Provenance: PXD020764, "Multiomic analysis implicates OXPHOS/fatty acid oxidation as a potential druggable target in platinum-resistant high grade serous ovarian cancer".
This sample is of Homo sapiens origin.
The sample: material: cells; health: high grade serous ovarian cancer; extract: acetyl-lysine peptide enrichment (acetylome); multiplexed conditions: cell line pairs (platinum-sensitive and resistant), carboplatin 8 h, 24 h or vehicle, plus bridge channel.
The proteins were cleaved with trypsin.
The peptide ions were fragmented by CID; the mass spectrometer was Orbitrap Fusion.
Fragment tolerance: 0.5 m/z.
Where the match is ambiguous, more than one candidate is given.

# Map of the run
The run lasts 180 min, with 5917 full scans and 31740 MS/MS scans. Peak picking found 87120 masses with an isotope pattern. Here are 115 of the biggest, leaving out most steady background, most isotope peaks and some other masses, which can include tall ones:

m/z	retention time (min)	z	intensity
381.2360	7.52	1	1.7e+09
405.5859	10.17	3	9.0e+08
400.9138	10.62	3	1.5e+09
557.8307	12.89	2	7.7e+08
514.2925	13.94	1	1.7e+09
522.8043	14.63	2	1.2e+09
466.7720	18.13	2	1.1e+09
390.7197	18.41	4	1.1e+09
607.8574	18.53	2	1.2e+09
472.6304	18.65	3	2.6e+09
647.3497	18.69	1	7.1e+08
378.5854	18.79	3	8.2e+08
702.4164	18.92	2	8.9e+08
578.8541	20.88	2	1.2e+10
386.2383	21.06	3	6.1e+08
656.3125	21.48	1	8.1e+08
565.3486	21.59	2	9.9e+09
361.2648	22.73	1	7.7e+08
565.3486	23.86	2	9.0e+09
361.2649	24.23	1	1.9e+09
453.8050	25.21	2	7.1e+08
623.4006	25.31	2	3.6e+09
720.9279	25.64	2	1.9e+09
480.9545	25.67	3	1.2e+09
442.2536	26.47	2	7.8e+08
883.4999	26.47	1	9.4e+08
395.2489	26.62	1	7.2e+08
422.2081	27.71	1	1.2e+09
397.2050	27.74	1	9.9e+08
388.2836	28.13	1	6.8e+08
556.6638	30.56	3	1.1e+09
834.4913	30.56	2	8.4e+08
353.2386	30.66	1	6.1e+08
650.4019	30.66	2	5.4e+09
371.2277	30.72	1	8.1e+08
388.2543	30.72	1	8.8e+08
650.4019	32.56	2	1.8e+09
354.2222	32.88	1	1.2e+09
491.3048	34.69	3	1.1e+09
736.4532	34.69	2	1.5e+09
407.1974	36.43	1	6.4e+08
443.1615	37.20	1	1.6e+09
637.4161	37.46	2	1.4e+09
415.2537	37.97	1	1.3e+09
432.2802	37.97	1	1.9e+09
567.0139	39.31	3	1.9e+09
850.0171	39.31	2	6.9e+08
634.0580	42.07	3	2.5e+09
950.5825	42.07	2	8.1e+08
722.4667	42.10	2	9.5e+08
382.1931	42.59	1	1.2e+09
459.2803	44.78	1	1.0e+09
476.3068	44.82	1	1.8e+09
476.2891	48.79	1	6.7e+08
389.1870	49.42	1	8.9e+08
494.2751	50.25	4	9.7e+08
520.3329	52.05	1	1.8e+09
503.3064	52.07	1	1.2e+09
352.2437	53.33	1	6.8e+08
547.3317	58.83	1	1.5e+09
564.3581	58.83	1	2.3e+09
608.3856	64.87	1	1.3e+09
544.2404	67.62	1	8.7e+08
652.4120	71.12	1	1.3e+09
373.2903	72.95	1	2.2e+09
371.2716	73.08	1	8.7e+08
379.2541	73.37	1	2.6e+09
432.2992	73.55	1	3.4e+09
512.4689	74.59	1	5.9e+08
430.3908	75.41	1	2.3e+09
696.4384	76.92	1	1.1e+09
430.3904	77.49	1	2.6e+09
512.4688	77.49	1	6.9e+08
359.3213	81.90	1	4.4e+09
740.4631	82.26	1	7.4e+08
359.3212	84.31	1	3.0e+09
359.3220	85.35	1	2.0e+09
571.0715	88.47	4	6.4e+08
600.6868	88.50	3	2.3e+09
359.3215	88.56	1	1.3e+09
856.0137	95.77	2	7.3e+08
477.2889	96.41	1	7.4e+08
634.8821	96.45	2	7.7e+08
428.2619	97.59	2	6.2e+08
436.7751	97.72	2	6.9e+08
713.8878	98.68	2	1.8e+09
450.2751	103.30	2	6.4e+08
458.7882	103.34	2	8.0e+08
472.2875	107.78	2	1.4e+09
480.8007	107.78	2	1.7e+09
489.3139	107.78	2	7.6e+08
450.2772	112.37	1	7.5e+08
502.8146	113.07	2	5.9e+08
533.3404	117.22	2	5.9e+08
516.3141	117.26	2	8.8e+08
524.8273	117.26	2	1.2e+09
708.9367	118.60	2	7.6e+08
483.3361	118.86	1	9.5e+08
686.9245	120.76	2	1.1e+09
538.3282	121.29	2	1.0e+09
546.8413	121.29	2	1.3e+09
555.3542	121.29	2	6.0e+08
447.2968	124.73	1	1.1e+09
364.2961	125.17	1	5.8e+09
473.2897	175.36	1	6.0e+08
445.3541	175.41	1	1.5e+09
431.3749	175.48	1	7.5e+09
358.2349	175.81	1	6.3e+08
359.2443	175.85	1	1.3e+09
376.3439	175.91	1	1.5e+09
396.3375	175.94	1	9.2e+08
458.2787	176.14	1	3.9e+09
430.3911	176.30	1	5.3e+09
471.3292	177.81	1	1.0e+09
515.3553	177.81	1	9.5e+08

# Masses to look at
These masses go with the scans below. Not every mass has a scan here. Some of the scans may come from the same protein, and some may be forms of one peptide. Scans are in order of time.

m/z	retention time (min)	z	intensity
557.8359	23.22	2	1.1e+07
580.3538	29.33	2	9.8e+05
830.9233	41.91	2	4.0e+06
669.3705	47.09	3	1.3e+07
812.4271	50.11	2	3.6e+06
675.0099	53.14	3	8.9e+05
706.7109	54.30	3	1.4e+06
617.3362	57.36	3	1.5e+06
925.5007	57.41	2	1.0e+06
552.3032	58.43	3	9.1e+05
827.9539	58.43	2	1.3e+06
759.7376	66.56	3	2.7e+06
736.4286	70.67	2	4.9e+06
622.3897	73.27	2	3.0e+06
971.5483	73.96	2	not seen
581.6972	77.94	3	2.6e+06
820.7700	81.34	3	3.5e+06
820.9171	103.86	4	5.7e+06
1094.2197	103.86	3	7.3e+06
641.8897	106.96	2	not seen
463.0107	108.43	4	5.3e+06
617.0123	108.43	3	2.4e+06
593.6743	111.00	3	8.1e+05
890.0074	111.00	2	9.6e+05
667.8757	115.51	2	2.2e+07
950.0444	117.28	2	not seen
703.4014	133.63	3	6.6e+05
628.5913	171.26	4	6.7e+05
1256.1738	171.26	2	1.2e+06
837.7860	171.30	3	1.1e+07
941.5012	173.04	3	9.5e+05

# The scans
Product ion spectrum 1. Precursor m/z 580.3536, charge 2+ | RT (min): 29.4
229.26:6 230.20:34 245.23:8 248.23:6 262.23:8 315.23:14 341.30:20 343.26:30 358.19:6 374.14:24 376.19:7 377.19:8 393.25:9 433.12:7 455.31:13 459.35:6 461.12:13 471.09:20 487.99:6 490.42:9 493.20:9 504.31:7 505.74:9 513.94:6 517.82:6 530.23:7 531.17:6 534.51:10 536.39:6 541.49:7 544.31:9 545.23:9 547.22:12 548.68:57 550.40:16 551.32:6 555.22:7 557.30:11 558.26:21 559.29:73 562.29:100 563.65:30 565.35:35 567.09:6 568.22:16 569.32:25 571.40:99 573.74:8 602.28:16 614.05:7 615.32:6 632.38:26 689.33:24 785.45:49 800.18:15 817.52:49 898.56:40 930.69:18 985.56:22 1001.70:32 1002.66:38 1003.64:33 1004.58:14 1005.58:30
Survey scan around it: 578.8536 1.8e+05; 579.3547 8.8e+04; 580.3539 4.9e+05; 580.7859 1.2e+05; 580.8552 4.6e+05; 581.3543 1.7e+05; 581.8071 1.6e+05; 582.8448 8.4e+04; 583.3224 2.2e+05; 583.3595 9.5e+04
Annotation:
y2: 262.23
a1: 315.23
b1: 343.26
y3-NH3: 358.19
b5 2+: 393.25
a3: 530.23
b3: 558.26
prec-H2O 2+: 571.40
y5: 602.28
b4: 615.32
y6: 689.33
b5: 785.45
y7: 817.52
b6: 898.56
b7: 985.56
Candidate: [TMT6plex]-LQSGK[Acetyl]ISR - 0.99

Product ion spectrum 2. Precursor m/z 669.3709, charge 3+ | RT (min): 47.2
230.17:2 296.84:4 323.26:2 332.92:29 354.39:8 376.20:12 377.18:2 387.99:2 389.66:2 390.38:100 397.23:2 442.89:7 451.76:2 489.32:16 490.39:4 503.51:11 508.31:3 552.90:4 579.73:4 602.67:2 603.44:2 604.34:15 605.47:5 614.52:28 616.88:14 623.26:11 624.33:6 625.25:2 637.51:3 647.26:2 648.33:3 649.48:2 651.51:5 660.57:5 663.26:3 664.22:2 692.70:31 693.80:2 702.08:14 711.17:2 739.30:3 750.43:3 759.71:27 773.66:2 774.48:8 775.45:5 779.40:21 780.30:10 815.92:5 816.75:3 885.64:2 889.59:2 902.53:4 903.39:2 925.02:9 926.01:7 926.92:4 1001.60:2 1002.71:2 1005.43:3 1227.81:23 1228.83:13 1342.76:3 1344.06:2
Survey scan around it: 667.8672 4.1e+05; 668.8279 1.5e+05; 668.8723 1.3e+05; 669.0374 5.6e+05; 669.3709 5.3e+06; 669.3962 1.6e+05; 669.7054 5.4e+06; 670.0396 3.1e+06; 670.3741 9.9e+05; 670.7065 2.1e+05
Annotation:
b3 2+: 332.92
y1: 376.20
y1 isotope: 377.18
b4 2+: 390.38
y5 2+: 451.76
y2: 489.32
y2 isotope: 490.39
b6 2+: 503.51
b7 2+: 552.90
y3: 604.34
y3 isotope: 605.47
y8 2+: 614.52
b8 2+: 616.88
b9-H2O 2+: 692.70
b9 2+: 702.08
b10-H2O 2+: 750.43
b10 2+: 759.71
y4: 774.48
y4 isotope: 775.45
b4: 779.40
b4 isotope: 780.30
b11 2+: 815.92
y5: 902.53
y5 isotope: 903.39
y6: 1001.60
b6: 1005.43
y8: 1227.81
y8 isotope: 1228.83
y9: 1342.76
Candidate: [TMT6plex]-RYDDPEVQK[Acetyl]DIK[TMT6plex] - 0.99

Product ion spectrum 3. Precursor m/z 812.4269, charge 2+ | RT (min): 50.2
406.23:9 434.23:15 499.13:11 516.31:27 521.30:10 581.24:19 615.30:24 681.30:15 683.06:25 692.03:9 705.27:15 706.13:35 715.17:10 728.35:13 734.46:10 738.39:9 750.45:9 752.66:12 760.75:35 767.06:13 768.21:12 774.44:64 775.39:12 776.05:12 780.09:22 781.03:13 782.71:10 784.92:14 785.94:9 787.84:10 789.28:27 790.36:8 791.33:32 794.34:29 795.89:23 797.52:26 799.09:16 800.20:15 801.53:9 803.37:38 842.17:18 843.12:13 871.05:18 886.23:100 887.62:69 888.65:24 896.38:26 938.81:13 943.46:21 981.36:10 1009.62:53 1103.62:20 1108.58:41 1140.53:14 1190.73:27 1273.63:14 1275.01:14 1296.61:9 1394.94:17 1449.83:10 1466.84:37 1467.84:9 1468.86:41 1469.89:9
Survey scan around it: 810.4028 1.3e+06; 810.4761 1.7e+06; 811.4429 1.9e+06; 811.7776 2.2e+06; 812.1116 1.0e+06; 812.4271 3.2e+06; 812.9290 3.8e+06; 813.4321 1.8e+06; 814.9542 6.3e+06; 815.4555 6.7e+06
Annotation:
a2: 406.23
b2: 434.23
y5: 516.31
b3: 521.30
y6: 615.30
b4: 681.30
y7: 728.35
b5: 738.39
a6: 797.52
prec-H2O 2+: 803.37
y9: 886.23
b7: 896.38
y10: 943.46
b8: 1009.62
y11: 1103.62
b9: 1108.58
y12: 1190.73
b13: 1449.83
Candidate: [TMT6plex]-GFSC[Carbamidomethyl]GSAIVGGGK[Acetyl]R - 0.99

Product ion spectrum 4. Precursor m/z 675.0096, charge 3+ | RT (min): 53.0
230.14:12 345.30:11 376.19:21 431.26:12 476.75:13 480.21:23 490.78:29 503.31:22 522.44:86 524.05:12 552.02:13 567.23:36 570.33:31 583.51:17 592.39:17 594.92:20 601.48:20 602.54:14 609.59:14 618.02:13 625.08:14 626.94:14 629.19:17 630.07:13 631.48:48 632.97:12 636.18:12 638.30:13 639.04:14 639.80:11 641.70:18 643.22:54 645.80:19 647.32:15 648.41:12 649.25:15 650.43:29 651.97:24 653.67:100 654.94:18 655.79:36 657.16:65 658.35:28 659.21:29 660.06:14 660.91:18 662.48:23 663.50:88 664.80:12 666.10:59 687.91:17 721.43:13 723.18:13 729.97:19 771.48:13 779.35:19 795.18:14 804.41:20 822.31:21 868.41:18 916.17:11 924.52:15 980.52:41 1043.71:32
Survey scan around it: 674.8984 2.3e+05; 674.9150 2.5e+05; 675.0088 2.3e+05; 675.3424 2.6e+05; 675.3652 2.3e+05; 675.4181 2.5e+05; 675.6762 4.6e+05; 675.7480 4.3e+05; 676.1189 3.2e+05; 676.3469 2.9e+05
Annotation:
y2: 345.30
y4: 503.31
y9 2+: 522.44
y11 2+: 601.48
y5: 631.48
b10 2+: 647.32
y12 2+: 651.97
b4: 721.43
b13 2+ or b5-H2O: 804.41
b5: 822.31
b15-H2O 2+: 916.17
b7: 980.52
y9: 1043.71
Candidate: [TMT6plex]-SC[Carbamidomethyl]MLTGTPESVQSAK[Acetyl]R - 0.99

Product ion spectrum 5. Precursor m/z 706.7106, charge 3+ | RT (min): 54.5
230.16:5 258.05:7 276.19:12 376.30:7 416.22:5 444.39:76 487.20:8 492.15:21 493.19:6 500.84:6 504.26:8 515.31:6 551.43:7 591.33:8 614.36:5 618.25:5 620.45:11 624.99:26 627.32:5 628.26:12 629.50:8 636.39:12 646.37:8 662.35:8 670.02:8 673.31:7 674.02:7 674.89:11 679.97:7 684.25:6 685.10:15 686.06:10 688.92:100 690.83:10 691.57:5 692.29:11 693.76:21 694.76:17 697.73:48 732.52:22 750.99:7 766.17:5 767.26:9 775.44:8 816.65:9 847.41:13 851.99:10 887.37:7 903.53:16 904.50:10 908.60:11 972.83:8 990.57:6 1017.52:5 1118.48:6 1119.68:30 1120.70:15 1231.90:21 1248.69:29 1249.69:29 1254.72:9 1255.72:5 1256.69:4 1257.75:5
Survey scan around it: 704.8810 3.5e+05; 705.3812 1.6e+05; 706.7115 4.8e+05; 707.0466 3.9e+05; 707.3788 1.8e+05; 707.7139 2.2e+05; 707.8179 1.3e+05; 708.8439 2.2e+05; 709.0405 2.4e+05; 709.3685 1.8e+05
Annotation:
y3: 416.22
b6 2+: 444.39
b2: 515.31
y5: 618.25
b9 2+: 636.39
b4: 673.31
y11 2+: 674.02
b10-H2O 2+: 685.10
y6: 732.52
b11 2+: 750.99
b12 2+: 816.65
y7: 847.41
b13 2+: 851.99
b14 2+: 908.60
b15 2+: 972.83
y8: 1017.52
y9: 1118.48
y10: 1231.90
Candidate: [TMT6plex]-RETGVDLTK[Acetyl]DNMALQR - 0.99

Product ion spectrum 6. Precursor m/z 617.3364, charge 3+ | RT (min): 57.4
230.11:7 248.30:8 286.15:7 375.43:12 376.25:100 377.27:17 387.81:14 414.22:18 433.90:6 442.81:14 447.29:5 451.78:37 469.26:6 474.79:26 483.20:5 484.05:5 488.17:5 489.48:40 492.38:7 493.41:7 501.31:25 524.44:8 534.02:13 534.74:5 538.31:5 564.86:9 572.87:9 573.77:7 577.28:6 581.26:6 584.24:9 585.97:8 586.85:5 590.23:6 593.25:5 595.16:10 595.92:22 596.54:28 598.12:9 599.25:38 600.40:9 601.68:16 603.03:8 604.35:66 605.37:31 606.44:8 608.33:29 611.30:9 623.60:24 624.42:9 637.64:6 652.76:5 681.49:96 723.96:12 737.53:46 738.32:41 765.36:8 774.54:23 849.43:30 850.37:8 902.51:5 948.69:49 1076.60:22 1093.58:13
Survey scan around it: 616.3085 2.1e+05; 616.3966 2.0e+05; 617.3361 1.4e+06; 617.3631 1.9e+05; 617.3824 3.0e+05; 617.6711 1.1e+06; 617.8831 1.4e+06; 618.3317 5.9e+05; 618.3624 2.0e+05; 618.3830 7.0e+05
Relative to scan 2, this peptide measures about 156.10 Da lighter. The peaks in common include that scan's y1, y2, y3, y4, y5 and y5 2+. Moved by the same mass, divided by the ion's charge: that scan's b6 to 849.43 (b5 here), b7 2+ to 474.79 (b6 2+ here), b10 2+ to 681.49 (b9 2+ here).
Annotation:
y1: 376.25
y1 isotope: 377.27
y4 2+: 387.81
y5 2+: 451.78
b6 2+: 474.79
y2: 489.48
y6-H2O 2+: 492.38
y6 2+: 501.31
y3: 604.35
y3 isotope: 605.37
b9 2+: 681.49
y4: 774.54
b5: 849.43
b5 isotope: 850.37
y5: 902.51
b6: 948.69
b7: 1076.60
Candidate: [TMT6plex]-YDDPEVQK[Acetyl]DIK[TMT6plex] - 0.99

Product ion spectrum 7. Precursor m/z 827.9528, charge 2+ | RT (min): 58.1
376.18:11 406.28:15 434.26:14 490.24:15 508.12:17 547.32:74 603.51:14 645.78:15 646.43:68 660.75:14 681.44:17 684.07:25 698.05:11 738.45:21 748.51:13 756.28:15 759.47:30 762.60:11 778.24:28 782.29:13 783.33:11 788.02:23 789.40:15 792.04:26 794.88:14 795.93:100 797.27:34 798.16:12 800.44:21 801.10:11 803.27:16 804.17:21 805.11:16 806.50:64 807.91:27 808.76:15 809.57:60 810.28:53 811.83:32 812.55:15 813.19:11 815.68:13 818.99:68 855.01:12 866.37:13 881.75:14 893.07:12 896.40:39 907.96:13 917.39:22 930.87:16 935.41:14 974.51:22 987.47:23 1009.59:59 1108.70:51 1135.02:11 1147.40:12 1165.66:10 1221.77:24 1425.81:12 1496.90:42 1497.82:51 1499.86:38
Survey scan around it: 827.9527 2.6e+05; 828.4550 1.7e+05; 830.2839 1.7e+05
Relative to scan 3, the neutral mass is about 31.05 Da heavier. The peaks in common include scan 3's b2, b4, b5, b7, b8 and b9. Shifted by that mass: that scan's y5 to 547.32 (y4 here), y6 to 646.43 (y5 here), y7 to 759.47 (y6 here), y9 to 917.39 (y8 here), y10 to 974.51 (y9 here).
Annotation:
y1: 376.18
a2: 406.28
b2: 434.26
y3: 490.24
y4: 547.32
y5: 646.43
b4: 681.44
b5: 738.45
y6: 759.47
prec-H2O 2+: 818.99
b7: 896.40
y8: 917.39
y9: 974.51
b8: 1009.59
b9: 1108.70
b10: 1165.66
y11: 1221.77
Candidate: [TMT6plex]-GFSC[Carbamidomethyl]GSAIVGGGK[TMT6plex] - 0.99

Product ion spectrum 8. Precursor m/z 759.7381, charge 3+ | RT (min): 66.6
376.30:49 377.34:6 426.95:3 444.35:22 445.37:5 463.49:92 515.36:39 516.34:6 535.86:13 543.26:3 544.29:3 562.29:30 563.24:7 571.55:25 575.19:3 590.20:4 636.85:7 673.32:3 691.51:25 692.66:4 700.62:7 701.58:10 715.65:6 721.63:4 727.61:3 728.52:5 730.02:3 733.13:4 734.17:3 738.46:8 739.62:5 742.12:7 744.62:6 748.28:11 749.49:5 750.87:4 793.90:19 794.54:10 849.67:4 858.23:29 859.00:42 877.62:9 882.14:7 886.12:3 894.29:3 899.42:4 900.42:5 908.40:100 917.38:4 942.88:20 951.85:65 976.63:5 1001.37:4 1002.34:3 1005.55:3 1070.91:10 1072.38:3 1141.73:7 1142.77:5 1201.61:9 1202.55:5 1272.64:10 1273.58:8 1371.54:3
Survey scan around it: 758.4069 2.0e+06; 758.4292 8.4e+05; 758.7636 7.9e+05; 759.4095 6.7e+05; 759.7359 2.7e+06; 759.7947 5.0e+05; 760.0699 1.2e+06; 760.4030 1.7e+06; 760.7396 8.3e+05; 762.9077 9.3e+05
Annotation:
y1: 376.30
y1 isotope: 377.34
b2: 444.35
y2: 463.49
b3: 515.36
b3 isotope: 516.34
b7 2+: 535.86
y3: 562.29
y3 isotope: 563.24
b8 2+: 571.55
b9 2+: 636.85
y4: 691.51
y4 isotope: 692.66
b12 2+: 793.90
b13 2+: 858.23
y6: 877.62
y13 2+: 882.14
b6: 900.42
b14 2+: 908.40
b15-H2O 2+ or b15-NH3 2+: 942.88
b15 2+: 951.85
y7: 1005.55
b8: 1141.73
b8 isotope: 1142.77
b9: 1272.64
b9 isotope: 1273.58
Candidate: [TMT6plex]-TIAPC[Carbamidomethyl]QK[Acetyl]AMQDAEVSK[TMT6plex] - 0.99

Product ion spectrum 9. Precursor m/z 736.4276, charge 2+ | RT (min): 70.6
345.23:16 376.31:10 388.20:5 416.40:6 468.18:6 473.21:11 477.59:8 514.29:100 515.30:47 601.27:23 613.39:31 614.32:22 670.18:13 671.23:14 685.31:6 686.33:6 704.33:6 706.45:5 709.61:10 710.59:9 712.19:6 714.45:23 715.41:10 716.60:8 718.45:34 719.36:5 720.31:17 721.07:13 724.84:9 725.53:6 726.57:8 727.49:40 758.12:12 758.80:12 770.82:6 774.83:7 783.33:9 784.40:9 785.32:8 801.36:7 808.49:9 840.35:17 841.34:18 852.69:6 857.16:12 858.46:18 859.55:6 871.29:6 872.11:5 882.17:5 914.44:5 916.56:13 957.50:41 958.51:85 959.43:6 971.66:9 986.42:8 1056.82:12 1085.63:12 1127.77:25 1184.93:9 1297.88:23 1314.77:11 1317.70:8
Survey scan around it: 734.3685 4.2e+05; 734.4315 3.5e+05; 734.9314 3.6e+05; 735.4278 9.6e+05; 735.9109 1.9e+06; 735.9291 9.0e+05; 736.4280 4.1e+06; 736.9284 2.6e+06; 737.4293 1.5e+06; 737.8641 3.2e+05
Annotation:
b1: 345.23
a2: 388.20
b2: 416.40
b3: 473.21
b4: 601.27
y6: 671.23
b5: 714.45
b5 isotope: 715.41
prec-H2O 2+: 727.49
b6-H2O: 783.33
b6-NH3: 784.40
b6: 801.36
b7-H2O: 840.35
b7-NH3: 841.34
b7: 858.46
b7 isotope: 859.55
b8: 971.66
y10: 1056.82
b9: 1085.63
y11: 1127.77
b10: 1184.93
b11: 1297.88
Candidate: [TMT6plex]-DAGQISGLNVLR - 0.99

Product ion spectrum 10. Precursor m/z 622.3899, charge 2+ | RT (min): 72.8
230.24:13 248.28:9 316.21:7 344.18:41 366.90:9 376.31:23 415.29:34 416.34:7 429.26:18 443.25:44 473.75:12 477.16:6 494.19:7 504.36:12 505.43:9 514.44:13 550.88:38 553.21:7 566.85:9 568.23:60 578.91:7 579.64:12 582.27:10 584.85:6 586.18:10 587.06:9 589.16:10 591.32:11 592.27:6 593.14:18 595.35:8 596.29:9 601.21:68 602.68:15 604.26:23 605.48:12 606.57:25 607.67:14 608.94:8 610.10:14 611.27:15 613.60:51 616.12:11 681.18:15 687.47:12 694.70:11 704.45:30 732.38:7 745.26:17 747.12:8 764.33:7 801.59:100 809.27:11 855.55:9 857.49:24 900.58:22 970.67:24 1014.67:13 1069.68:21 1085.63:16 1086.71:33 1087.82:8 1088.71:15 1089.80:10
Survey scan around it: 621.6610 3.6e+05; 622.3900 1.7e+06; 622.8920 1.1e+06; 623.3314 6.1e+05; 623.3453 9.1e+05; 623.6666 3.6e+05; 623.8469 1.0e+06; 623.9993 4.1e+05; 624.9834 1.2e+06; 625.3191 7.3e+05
Annotation:
a1: 316.21
b1: 344.18
a2: 415.29
b2: 443.25
prec-H2O 2+: 613.60
b4 or y5-NH3: 687.47
y5: 704.45
y6: 801.59
b5: 857.49
y7: 900.58
b6: 970.67
b7: 1069.68
Candidate: [TMT6plex]-NVPFK[Acetyl]IVR - 0.99

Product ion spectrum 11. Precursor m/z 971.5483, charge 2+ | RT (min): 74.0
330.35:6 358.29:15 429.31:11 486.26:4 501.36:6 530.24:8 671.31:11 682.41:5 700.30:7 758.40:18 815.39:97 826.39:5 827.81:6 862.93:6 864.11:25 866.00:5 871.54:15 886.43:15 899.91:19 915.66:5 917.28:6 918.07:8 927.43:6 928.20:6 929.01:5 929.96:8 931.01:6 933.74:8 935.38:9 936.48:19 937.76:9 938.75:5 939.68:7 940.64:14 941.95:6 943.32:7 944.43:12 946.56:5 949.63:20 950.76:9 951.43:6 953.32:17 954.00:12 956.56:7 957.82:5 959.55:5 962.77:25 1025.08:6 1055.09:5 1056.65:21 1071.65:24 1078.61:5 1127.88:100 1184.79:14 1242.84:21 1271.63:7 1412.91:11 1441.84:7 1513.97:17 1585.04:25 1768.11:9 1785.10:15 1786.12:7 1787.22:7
Relative to scan 9, the neutral mass is about 470.24 Da heavier. Recurring here: that scan's y6, y10 and y11. Shifted by that mass: scan 9's b1 to 815.39 (b5 here), b2 to 886.43 (b6 here), b4 to 1071.65 (b8 here), b5 to 1184.79 (b9 here), b6 to 1271.63 (b10 here).
Annotation:
a1: 330.35
b1: 358.29
b2: 429.31
y4: 501.36
b3: 530.24
y6: 671.31
b4-H2O: 682.41
b4: 700.30
y7: 758.40
b5: 815.39
y8: 871.54
b6: 886.43
a7: 915.66
prec-H2O 2+: 962.77
y10: 1056.65
b8: 1071.65
y11: 1127.88
b9: 1184.79
y12: 1242.84
b10: 1271.63
y13: 1412.91
b12: 1441.84
y14: 1513.97
y15: 1585.04
b15: 1768.11
Candidate: [TMT6plex]-QATK[Acetyl]DAGQISGLNVLR - 0.99

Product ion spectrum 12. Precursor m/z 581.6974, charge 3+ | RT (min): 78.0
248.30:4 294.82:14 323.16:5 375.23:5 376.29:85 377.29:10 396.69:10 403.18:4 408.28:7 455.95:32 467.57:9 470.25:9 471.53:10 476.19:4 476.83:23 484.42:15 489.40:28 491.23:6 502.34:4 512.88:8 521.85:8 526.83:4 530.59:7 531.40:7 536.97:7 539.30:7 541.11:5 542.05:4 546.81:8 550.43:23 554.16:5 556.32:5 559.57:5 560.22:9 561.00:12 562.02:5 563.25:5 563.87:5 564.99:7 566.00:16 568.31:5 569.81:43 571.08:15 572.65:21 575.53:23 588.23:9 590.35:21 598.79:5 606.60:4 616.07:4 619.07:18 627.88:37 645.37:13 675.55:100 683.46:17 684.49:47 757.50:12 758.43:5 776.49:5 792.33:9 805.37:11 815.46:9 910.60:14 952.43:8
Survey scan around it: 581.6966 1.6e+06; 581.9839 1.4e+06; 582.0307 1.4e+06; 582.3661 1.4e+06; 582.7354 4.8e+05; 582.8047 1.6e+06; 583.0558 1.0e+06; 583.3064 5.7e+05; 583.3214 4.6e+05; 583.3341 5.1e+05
Annotation:
y1: 376.29
y1 isotope: 377.29
b7 2+: 455.95
b8 2+: 484.42
y2: 489.40
y7 2+: 502.34
b9 2+: 512.88
y8-H2O 2+: 521.85
y3: 590.35
b11-H2O 2+: 619.07
b11 2+: 627.88
b12-H2O 2+: 675.55
b5: 683.46
b12 2+: 684.49
y5: 776.49
y6-H2O: 815.46
b7: 910.60
Candidate: [TMT6plex]-AGLVIGK[Acetyl]GGETIK[TMT6plex] - 0.99

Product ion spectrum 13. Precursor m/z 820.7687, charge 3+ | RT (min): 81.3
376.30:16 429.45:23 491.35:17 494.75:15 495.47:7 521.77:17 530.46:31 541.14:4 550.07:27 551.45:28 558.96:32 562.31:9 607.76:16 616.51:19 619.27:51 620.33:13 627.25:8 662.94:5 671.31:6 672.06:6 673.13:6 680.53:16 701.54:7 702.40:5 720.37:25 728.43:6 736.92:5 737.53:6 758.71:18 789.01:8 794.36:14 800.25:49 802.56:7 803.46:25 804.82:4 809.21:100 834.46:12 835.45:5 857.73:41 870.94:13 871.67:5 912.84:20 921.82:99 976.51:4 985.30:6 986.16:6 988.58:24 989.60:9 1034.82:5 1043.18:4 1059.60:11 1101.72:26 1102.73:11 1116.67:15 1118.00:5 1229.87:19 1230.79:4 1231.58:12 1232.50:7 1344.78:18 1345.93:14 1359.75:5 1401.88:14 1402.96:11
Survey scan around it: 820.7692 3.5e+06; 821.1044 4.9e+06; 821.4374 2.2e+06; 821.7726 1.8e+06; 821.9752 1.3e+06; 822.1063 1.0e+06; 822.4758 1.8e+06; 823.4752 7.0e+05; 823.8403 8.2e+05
Annotation:
y1: 376.30
b6 2+ or a3: 429.45
y2: 491.35
b7 2+: 494.75
y8 2+: 530.46
y9-H2O 2+: 550.07
b8 2+: 551.45
y9 2+: 558.96
y3: 562.31
y10 2+: 616.51
y4: 619.27
y4 isotope: 620.33
b4: 627.25
b10 2+: 673.13
y11 2+: 680.53
b11 2+: 701.54
y5: 720.37
y12 2+: 736.92
b5: 758.71
y13 2+: 802.56
y6: 834.46
y6 isotope: 835.45
b6: 857.73
b14 2+: 870.94
b15 2+: 921.82
b17-H2O 2+: 976.51
b7: 988.58
b7 isotope: 989.60
y8: 1059.60
b8: 1101.72
b8 isotope: 1102.73
y9: 1116.67
b9: 1229.87
b9 isotope: 1230.79
y10: 1231.58
y10 isotope: 1232.50
b10: 1344.78
b10 isotope: 1345.93
y11: 1359.75
b11: 1401.88
b11 isotope: 1402.96
Candidate: [TMT6plex]-AGVK[Acetyl]MVMIQDGPQNTGADK[TMT6plex] - 0.99

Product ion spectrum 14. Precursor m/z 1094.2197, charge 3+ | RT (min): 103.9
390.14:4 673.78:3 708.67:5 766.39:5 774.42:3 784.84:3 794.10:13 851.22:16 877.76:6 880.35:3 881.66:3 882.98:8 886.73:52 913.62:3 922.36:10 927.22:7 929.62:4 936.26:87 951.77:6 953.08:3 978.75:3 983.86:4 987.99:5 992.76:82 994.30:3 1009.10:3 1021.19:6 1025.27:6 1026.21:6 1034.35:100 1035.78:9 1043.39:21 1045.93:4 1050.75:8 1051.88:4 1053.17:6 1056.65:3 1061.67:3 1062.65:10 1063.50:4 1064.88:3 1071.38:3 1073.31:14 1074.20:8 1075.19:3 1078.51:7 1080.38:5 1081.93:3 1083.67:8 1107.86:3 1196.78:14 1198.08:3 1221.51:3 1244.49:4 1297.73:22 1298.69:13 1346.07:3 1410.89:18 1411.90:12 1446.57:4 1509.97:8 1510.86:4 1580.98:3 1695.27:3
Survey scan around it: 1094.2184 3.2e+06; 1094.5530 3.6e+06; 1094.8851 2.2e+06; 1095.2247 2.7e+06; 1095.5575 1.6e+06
Annotation:
y6: 766.39
b5: 774.42
b12 2+: 794.10
b13 2+: 851.22
b14 2+: 886.73
b15-H2O 2+: 927.22
y7: 929.62
b15 2+: 936.26
b16 2+: 992.76
b17-H2O 2+: 1034.35
b17 2+: 1043.39
b7: 1050.75
b7 isotope: 1051.88
y10: 1196.78
y11: 1297.73
y11 isotope: 1298.69
y12: 1410.89
y12 isotope: 1411.90
b24 2+: 1446.57
y13: 1509.97
y13 isotope: 1510.86
y14: 1580.98
Candidate: [TMT6plex]-ETAENYLGHTAK[Acetyl]NAVITVPAYFNDSQR - 0.99

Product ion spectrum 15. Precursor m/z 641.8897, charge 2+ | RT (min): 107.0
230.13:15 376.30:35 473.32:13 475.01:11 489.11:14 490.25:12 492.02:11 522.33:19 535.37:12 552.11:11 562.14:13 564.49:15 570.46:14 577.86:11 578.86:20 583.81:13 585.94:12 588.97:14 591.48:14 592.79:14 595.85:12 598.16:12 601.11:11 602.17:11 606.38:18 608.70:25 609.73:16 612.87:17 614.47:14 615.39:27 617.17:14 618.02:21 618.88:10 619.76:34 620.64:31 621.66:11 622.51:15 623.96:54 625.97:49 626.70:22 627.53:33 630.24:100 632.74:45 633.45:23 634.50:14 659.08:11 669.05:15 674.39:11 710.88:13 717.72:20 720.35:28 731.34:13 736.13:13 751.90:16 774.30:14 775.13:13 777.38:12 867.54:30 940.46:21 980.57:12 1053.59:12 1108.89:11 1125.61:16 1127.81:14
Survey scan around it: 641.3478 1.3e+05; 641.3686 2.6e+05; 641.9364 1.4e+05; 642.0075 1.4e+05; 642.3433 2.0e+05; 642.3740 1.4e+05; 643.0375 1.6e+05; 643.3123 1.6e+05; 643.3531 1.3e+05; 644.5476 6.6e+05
Annotation: -
Candidate: unidentified

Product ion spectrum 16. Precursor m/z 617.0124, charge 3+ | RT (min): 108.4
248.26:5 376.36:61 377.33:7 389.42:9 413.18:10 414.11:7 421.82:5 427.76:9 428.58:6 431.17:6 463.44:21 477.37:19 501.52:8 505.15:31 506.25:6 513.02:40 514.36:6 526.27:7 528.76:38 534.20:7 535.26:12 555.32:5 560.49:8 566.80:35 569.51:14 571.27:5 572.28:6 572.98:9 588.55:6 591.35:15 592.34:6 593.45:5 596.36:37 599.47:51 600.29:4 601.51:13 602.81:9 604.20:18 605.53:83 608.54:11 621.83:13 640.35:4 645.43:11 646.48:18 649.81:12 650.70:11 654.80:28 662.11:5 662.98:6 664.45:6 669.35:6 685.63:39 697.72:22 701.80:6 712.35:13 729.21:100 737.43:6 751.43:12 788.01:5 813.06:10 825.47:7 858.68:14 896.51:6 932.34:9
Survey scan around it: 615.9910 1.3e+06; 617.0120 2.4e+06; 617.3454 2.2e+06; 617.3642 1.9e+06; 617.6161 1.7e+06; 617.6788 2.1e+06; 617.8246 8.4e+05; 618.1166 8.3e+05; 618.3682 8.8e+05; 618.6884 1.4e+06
Annotation:
y3: 413.18
b5 2+: 427.76
b6 2+: 477.37
b7 2+: 513.02
b2: 514.36
y4: 526.27
b8-H2O 2+: 560.49
b8 2+: 569.51
y9 2+: 591.35
y5: 712.35
y6: 825.47
y7: 896.51
Candidate: [TMT6plex]-HFPGWVALWLHTR - 0.90

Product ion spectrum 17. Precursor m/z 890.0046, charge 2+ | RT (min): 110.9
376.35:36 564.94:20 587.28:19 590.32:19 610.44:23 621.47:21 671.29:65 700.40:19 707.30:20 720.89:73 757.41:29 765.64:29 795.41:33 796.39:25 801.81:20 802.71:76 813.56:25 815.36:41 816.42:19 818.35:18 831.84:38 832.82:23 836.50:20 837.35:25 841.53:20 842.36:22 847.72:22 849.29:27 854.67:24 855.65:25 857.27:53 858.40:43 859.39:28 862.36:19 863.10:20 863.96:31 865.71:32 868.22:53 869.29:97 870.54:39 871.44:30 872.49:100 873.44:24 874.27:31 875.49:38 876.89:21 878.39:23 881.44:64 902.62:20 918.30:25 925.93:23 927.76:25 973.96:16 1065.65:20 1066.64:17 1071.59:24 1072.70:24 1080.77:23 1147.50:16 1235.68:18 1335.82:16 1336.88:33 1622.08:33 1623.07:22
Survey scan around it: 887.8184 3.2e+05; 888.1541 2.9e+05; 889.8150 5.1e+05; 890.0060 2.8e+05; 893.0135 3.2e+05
Annotation:
y1: 376.35
y3: 610.44
y4: 757.41
b5: 795.41
prec-H2O 2+: 881.44
y7: 1071.59
y9: 1335.82
Candidate: [TMT6plex]-TITYSINFFSK[TMT6plex] - 0.90

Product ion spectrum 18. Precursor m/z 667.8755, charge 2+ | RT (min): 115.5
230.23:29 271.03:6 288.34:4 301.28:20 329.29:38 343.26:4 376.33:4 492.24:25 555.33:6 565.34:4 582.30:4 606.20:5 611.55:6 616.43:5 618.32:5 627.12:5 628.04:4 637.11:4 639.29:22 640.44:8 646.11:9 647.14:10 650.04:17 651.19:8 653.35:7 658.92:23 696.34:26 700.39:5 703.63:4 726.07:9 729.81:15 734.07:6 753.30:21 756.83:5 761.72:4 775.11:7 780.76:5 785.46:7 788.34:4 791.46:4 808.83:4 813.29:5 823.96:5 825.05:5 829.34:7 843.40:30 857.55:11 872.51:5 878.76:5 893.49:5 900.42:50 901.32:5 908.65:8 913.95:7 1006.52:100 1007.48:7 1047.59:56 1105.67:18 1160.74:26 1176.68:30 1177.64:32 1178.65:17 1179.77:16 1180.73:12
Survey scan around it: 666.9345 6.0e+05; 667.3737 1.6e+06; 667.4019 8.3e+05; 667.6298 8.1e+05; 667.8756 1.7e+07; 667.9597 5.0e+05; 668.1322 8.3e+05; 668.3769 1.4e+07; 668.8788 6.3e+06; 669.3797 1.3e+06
Annotation:
y2-NH3: 271.03
a1: 301.28
b1: 329.29
b2: 492.24
y4-NH3: 565.34
y4: 582.30
b3 or y5: 639.29
prec-H2O 2+: 658.92
y6 or b4: 696.34
b5: 753.30
y7: 843.40
a6: 872.51
b6: 900.42
b6 isotope: 901.32
y8: 1006.52
y8 isotope: 1007.48
b7: 1047.59
Candidate: [TMT6plex]-VYFGGFFIR - 0.99

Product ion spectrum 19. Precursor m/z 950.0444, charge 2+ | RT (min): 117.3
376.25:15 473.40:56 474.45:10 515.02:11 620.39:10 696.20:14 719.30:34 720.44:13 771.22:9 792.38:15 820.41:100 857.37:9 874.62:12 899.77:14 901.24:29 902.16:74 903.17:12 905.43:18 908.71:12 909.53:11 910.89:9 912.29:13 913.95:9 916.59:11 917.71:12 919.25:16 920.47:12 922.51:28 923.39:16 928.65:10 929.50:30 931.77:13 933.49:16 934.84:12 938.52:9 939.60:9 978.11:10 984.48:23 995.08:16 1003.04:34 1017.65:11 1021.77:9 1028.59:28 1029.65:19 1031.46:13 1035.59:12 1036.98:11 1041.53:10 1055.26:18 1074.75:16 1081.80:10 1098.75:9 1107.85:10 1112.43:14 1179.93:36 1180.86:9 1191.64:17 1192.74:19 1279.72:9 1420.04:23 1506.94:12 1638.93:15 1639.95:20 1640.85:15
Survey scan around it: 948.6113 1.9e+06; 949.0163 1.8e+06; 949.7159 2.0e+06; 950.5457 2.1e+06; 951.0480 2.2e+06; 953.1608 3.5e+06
Annotation:
y1: 376.25
y3: 620.39
y4: 719.30
y4 isotope: 720.44
b5: 792.38
b6: 905.43
y8: 1107.85
b10: 1279.72
y11: 1420.04
y12: 1506.94
Candidate: [TMT6plex]-YSPSQIGAFVLMK[TMT6plex] - 0.75

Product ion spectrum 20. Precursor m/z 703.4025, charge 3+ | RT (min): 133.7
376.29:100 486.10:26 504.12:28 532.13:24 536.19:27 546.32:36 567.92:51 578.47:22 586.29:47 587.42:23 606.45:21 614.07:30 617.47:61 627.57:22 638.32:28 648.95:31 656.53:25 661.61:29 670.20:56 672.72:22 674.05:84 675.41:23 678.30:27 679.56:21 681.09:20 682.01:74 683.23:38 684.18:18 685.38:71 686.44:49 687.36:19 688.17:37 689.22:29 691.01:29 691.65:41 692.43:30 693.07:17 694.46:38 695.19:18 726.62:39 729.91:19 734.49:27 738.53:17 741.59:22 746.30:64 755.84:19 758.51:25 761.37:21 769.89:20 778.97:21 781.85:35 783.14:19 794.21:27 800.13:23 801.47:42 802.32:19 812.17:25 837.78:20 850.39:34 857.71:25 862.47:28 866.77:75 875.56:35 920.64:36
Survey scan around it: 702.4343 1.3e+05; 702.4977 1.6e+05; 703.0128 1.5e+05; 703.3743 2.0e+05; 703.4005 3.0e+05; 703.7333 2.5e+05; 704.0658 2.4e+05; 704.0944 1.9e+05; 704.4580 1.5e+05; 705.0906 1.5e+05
Annotation:
y1: 376.29
y2: 546.32
b9 2+: 567.92
y3 or b10 2+: 617.47
y10 2+ or b11 2+: 682.01
b13 2+: 781.85
y5: 875.56
Candidate: [TMT6plex]-QAVSMFLGAVEEAK[Acetyl]K[TMT6plex] - 0.90

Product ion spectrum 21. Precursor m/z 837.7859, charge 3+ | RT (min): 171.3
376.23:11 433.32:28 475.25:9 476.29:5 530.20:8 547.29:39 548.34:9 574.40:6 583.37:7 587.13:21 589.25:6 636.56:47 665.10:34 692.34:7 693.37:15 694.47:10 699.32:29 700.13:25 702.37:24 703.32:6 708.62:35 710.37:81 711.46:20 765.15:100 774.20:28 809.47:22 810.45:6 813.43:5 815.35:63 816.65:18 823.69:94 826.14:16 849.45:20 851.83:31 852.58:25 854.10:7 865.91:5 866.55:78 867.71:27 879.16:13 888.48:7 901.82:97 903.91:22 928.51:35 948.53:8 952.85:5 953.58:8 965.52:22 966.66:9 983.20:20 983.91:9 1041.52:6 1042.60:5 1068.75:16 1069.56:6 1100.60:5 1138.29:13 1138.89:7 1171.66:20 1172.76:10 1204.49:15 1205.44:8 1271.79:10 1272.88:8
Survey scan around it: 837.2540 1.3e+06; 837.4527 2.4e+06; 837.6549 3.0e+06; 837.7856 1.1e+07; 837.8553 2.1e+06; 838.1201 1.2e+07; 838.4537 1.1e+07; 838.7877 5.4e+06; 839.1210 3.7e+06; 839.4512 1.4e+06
Annotation:
y1: 376.23
y2: 433.32
y3-NH3: 530.20
y3: 547.29
y3 isotope: 548.34
y9-H2O 2+: 583.37
b3: 589.25
b9 2+: 636.56
b10 2+: 665.10
y4-H2O: 692.34
y4-NH3: 693.37
b11-H2O 2+: 699.32
b4: 702.37
b4 isotope: 703.32
b11 2+: 708.62
y4: 710.37
y4 isotope: 711.46
b12-H2O 2+: 765.15
b12 2+: 774.20
y5: 809.47
y5 isotope: 810.45
b5: 815.35
b13 2+: 823.69
b14 2+: 851.83
y6: 866.55
y6 isotope: 867.71
b15 2+: 901.82
y7-NH3: 948.53
y7: 965.52
y7 isotope: 966.66
b16 2+: 983.20
b7: 1041.52
b7 isotope: 1042.60
b18 2+: 1068.75
b9: 1271.79
b9 isotope: 1272.88
Candidate: [TMT6plex]-DMIILPEMVGSMVGVYNGK[TMT6plex] - 0.99

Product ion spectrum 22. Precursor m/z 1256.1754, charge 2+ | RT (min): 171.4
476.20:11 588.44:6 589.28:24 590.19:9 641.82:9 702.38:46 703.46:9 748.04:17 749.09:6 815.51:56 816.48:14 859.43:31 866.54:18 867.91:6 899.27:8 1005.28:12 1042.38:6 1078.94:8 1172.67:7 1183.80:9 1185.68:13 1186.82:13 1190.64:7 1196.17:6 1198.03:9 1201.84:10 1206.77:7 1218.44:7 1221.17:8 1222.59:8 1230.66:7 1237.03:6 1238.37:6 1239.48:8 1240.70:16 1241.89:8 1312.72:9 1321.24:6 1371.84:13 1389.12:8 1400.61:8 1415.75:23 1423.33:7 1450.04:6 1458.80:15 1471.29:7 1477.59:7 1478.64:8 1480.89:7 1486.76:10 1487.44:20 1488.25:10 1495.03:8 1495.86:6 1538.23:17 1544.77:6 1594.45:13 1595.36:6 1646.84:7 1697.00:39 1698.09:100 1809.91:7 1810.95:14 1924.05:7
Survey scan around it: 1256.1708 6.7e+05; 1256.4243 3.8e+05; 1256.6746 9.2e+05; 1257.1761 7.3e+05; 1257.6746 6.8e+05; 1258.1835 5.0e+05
Same neutral mass as scan 21, at another charge and at about the same time. Shared peaks include scan 21's b3, b4, b5 and y6.
Annotation:
b2: 476.20
b3: 589.28
b3 isotope: 590.19
b4: 702.38
b4 isotope: 703.46
b5: 815.51
b5 isotope: 816.48
y6: 866.54
b8: 1172.67
y9: 1183.80
y10-H2O: 1222.59
y10: 1240.70
y10 isotope: 1241.89
b11: 1415.75
y14: 1697.00
y15: 1809.91
Candidate: [TMT6plex]-DMIILPEMVGSMVGVYNGK[TMT6plex] - 0.99

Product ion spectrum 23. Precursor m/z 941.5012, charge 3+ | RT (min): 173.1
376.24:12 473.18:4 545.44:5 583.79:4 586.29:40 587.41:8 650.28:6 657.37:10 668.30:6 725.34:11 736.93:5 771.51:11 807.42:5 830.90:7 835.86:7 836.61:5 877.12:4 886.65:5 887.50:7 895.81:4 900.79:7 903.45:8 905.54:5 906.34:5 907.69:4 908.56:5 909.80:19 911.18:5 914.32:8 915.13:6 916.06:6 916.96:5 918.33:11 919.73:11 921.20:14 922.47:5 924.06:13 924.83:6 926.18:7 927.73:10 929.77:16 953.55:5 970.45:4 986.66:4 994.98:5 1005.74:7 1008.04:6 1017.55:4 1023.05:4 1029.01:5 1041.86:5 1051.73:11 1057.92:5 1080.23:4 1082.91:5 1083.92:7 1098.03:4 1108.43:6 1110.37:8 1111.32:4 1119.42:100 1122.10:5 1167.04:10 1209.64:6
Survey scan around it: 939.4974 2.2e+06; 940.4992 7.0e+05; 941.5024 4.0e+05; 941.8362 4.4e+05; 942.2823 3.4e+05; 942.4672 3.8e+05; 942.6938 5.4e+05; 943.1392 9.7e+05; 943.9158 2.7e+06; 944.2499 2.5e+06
Annotation:
y1: 376.24
b3: 545.44
y3: 586.29
y3 isotope: 587.41
y4: 657.37
b13-H2O 2+ or b13-NH3 2+: 725.34
y5: 771.51
b16 2+: 909.80
y6: 918.33
b9: 1108.43
b20 2+: 1119.42
Candidate: [TMT6plex]-PFAFGNSSATGSLFGFSFNAPLK[TMT6plex] - 0.90

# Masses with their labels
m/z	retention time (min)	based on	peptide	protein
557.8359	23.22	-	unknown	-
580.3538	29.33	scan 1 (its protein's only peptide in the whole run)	[TMT6plex]-LQSGK[Acetyl]ISR	SCNM1 (rests on one peptide)
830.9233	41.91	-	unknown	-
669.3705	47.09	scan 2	[TMT6plex]-RYDDPEVQK[Acetyl]DIK[TMT6plex]	HSPA9
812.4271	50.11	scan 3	[TMT6plex]-GFSC[Carbamidomethyl]GSAIVGGGK[Acetyl]R	KRT4 (or a close relative), a contaminant
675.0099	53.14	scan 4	[TMT6plex]-SC[Carbamidomethyl]MLTGTPESVQSAK[Acetyl]R	FUBP1
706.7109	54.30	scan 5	[TMT6plex]-RETGVDLTK[Acetyl]DNMALQR	HSPA9
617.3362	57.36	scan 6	[TMT6plex]-YDDPEVQK[Acetyl]DIK[TMT6plex]	HSPA9
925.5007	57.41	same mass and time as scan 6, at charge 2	[TMT6plex]-YDDPEVQK[Acetyl]DIK[TMT6plex]	HSPA9
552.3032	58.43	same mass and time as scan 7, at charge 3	[TMT6plex]-GFSC[Carbamidomethyl]GSAIVGGGK[TMT6plex]	KRT4 (or a close relative), a contaminant
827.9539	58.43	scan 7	[TMT6plex]-GFSC[Carbamidomethyl]GSAIVGGGK[TMT6plex]	KRT4 (or a close relative), a contaminant
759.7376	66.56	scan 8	[TMT6plex]-TIAPC[Carbamidomethyl]QK[Acetyl]AMQDAEVSK[TMT6plex]	HSPA9
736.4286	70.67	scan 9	[TMT6plex]-DAGQISGLNVLR	HSPA9
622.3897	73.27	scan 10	[TMT6plex]-NVPFK[Acetyl]IVR	HSPA9
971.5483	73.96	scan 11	[TMT6plex]-QATK[Acetyl]DAGQISGLNVLR	HSPA9
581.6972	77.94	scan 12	[TMT6plex]-AGLVIGK[Acetyl]GGETIK[TMT6plex]	FUBP1 (or a close relative)
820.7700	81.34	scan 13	[TMT6plex]-AGVK[Acetyl]MVMIQDGPQNTGADK[TMT6plex]	FUBP1
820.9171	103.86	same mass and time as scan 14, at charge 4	[TMT6plex]-ETAENYLGHTAK[Acetyl]NAVITVPAYFNDSQR	HSPA9
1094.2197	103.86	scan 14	[TMT6plex]-ETAENYLGHTAK[Acetyl]NAVITVPAYFNDSQR	HSPA9
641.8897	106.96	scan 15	unknown	-
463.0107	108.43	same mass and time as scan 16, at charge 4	[TMT6plex]-HFPGWVALWLHTR	REPIN1
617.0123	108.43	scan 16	[TMT6plex]-HFPGWVALWLHTR	REPIN1
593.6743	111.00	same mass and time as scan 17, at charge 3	[TMT6plex]-TITYSINFFSK[TMT6plex]	PANK4
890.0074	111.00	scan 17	[TMT6plex]-TITYSINFFSK[TMT6plex]	PANK4
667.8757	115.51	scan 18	[TMT6plex]-VYFGGFFIR	PANK4
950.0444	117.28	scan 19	[TMT6plex]-YSPSQIGAFVLMK[TMT6plex] (uncertain)	HSPA9, if the peptide is right
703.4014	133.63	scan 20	[TMT6plex]-QAVSMFLGAVEEAK[Acetyl]K[TMT6plex]	ALDH7A1
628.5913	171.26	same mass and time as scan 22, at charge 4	[TMT6plex]-DMIILPEMVGSMVGVYNGK[TMT6plex]	RPS15
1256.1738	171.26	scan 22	[TMT6plex]-DMIILPEMVGSMVGVYNGK[TMT6plex]	RPS15
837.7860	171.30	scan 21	[TMT6plex]-DMIILPEMVGSMVGVYNGK[TMT6plex]	RPS15
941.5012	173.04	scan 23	[TMT6plex]-PFAFGNSSATGSLFGFSFNAPLK[TMT6plex]	RANBP2 (or a close relative)

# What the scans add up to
- Scans 2, 5, 6, 8, 9, 10, 11 and 14: 8 peptides of Stress-70 protein, mitochondrial (HSPA9, P38646). These scans cover residues 127-146, 176-218, 292-307 and 362-377 of its 679 residues. Scan 19 may belong here too.
- Scans 3 and 7: 2 peptides of Keratin, type II cytoskeletal 4 (KRT4, P19013), a common contaminant. These scans cover residues 14-27 of its 520 residues.
- Scans 4, 12 and 13: 3 peptides of Far upstream element-binding protein 1 (FUBP1, Q96AE4). These scans cover residues 147-162, 197-209 and 215-233 of its 644 residues. 1 of the peptides could also come from a close relative.
- Scans 17 and 18: 2 peptides of 4'-phosphopantetheine phosphatase (PANK4, Q9NVE7). These scans cover residues 319-327 and 335-345 of its 773 residues.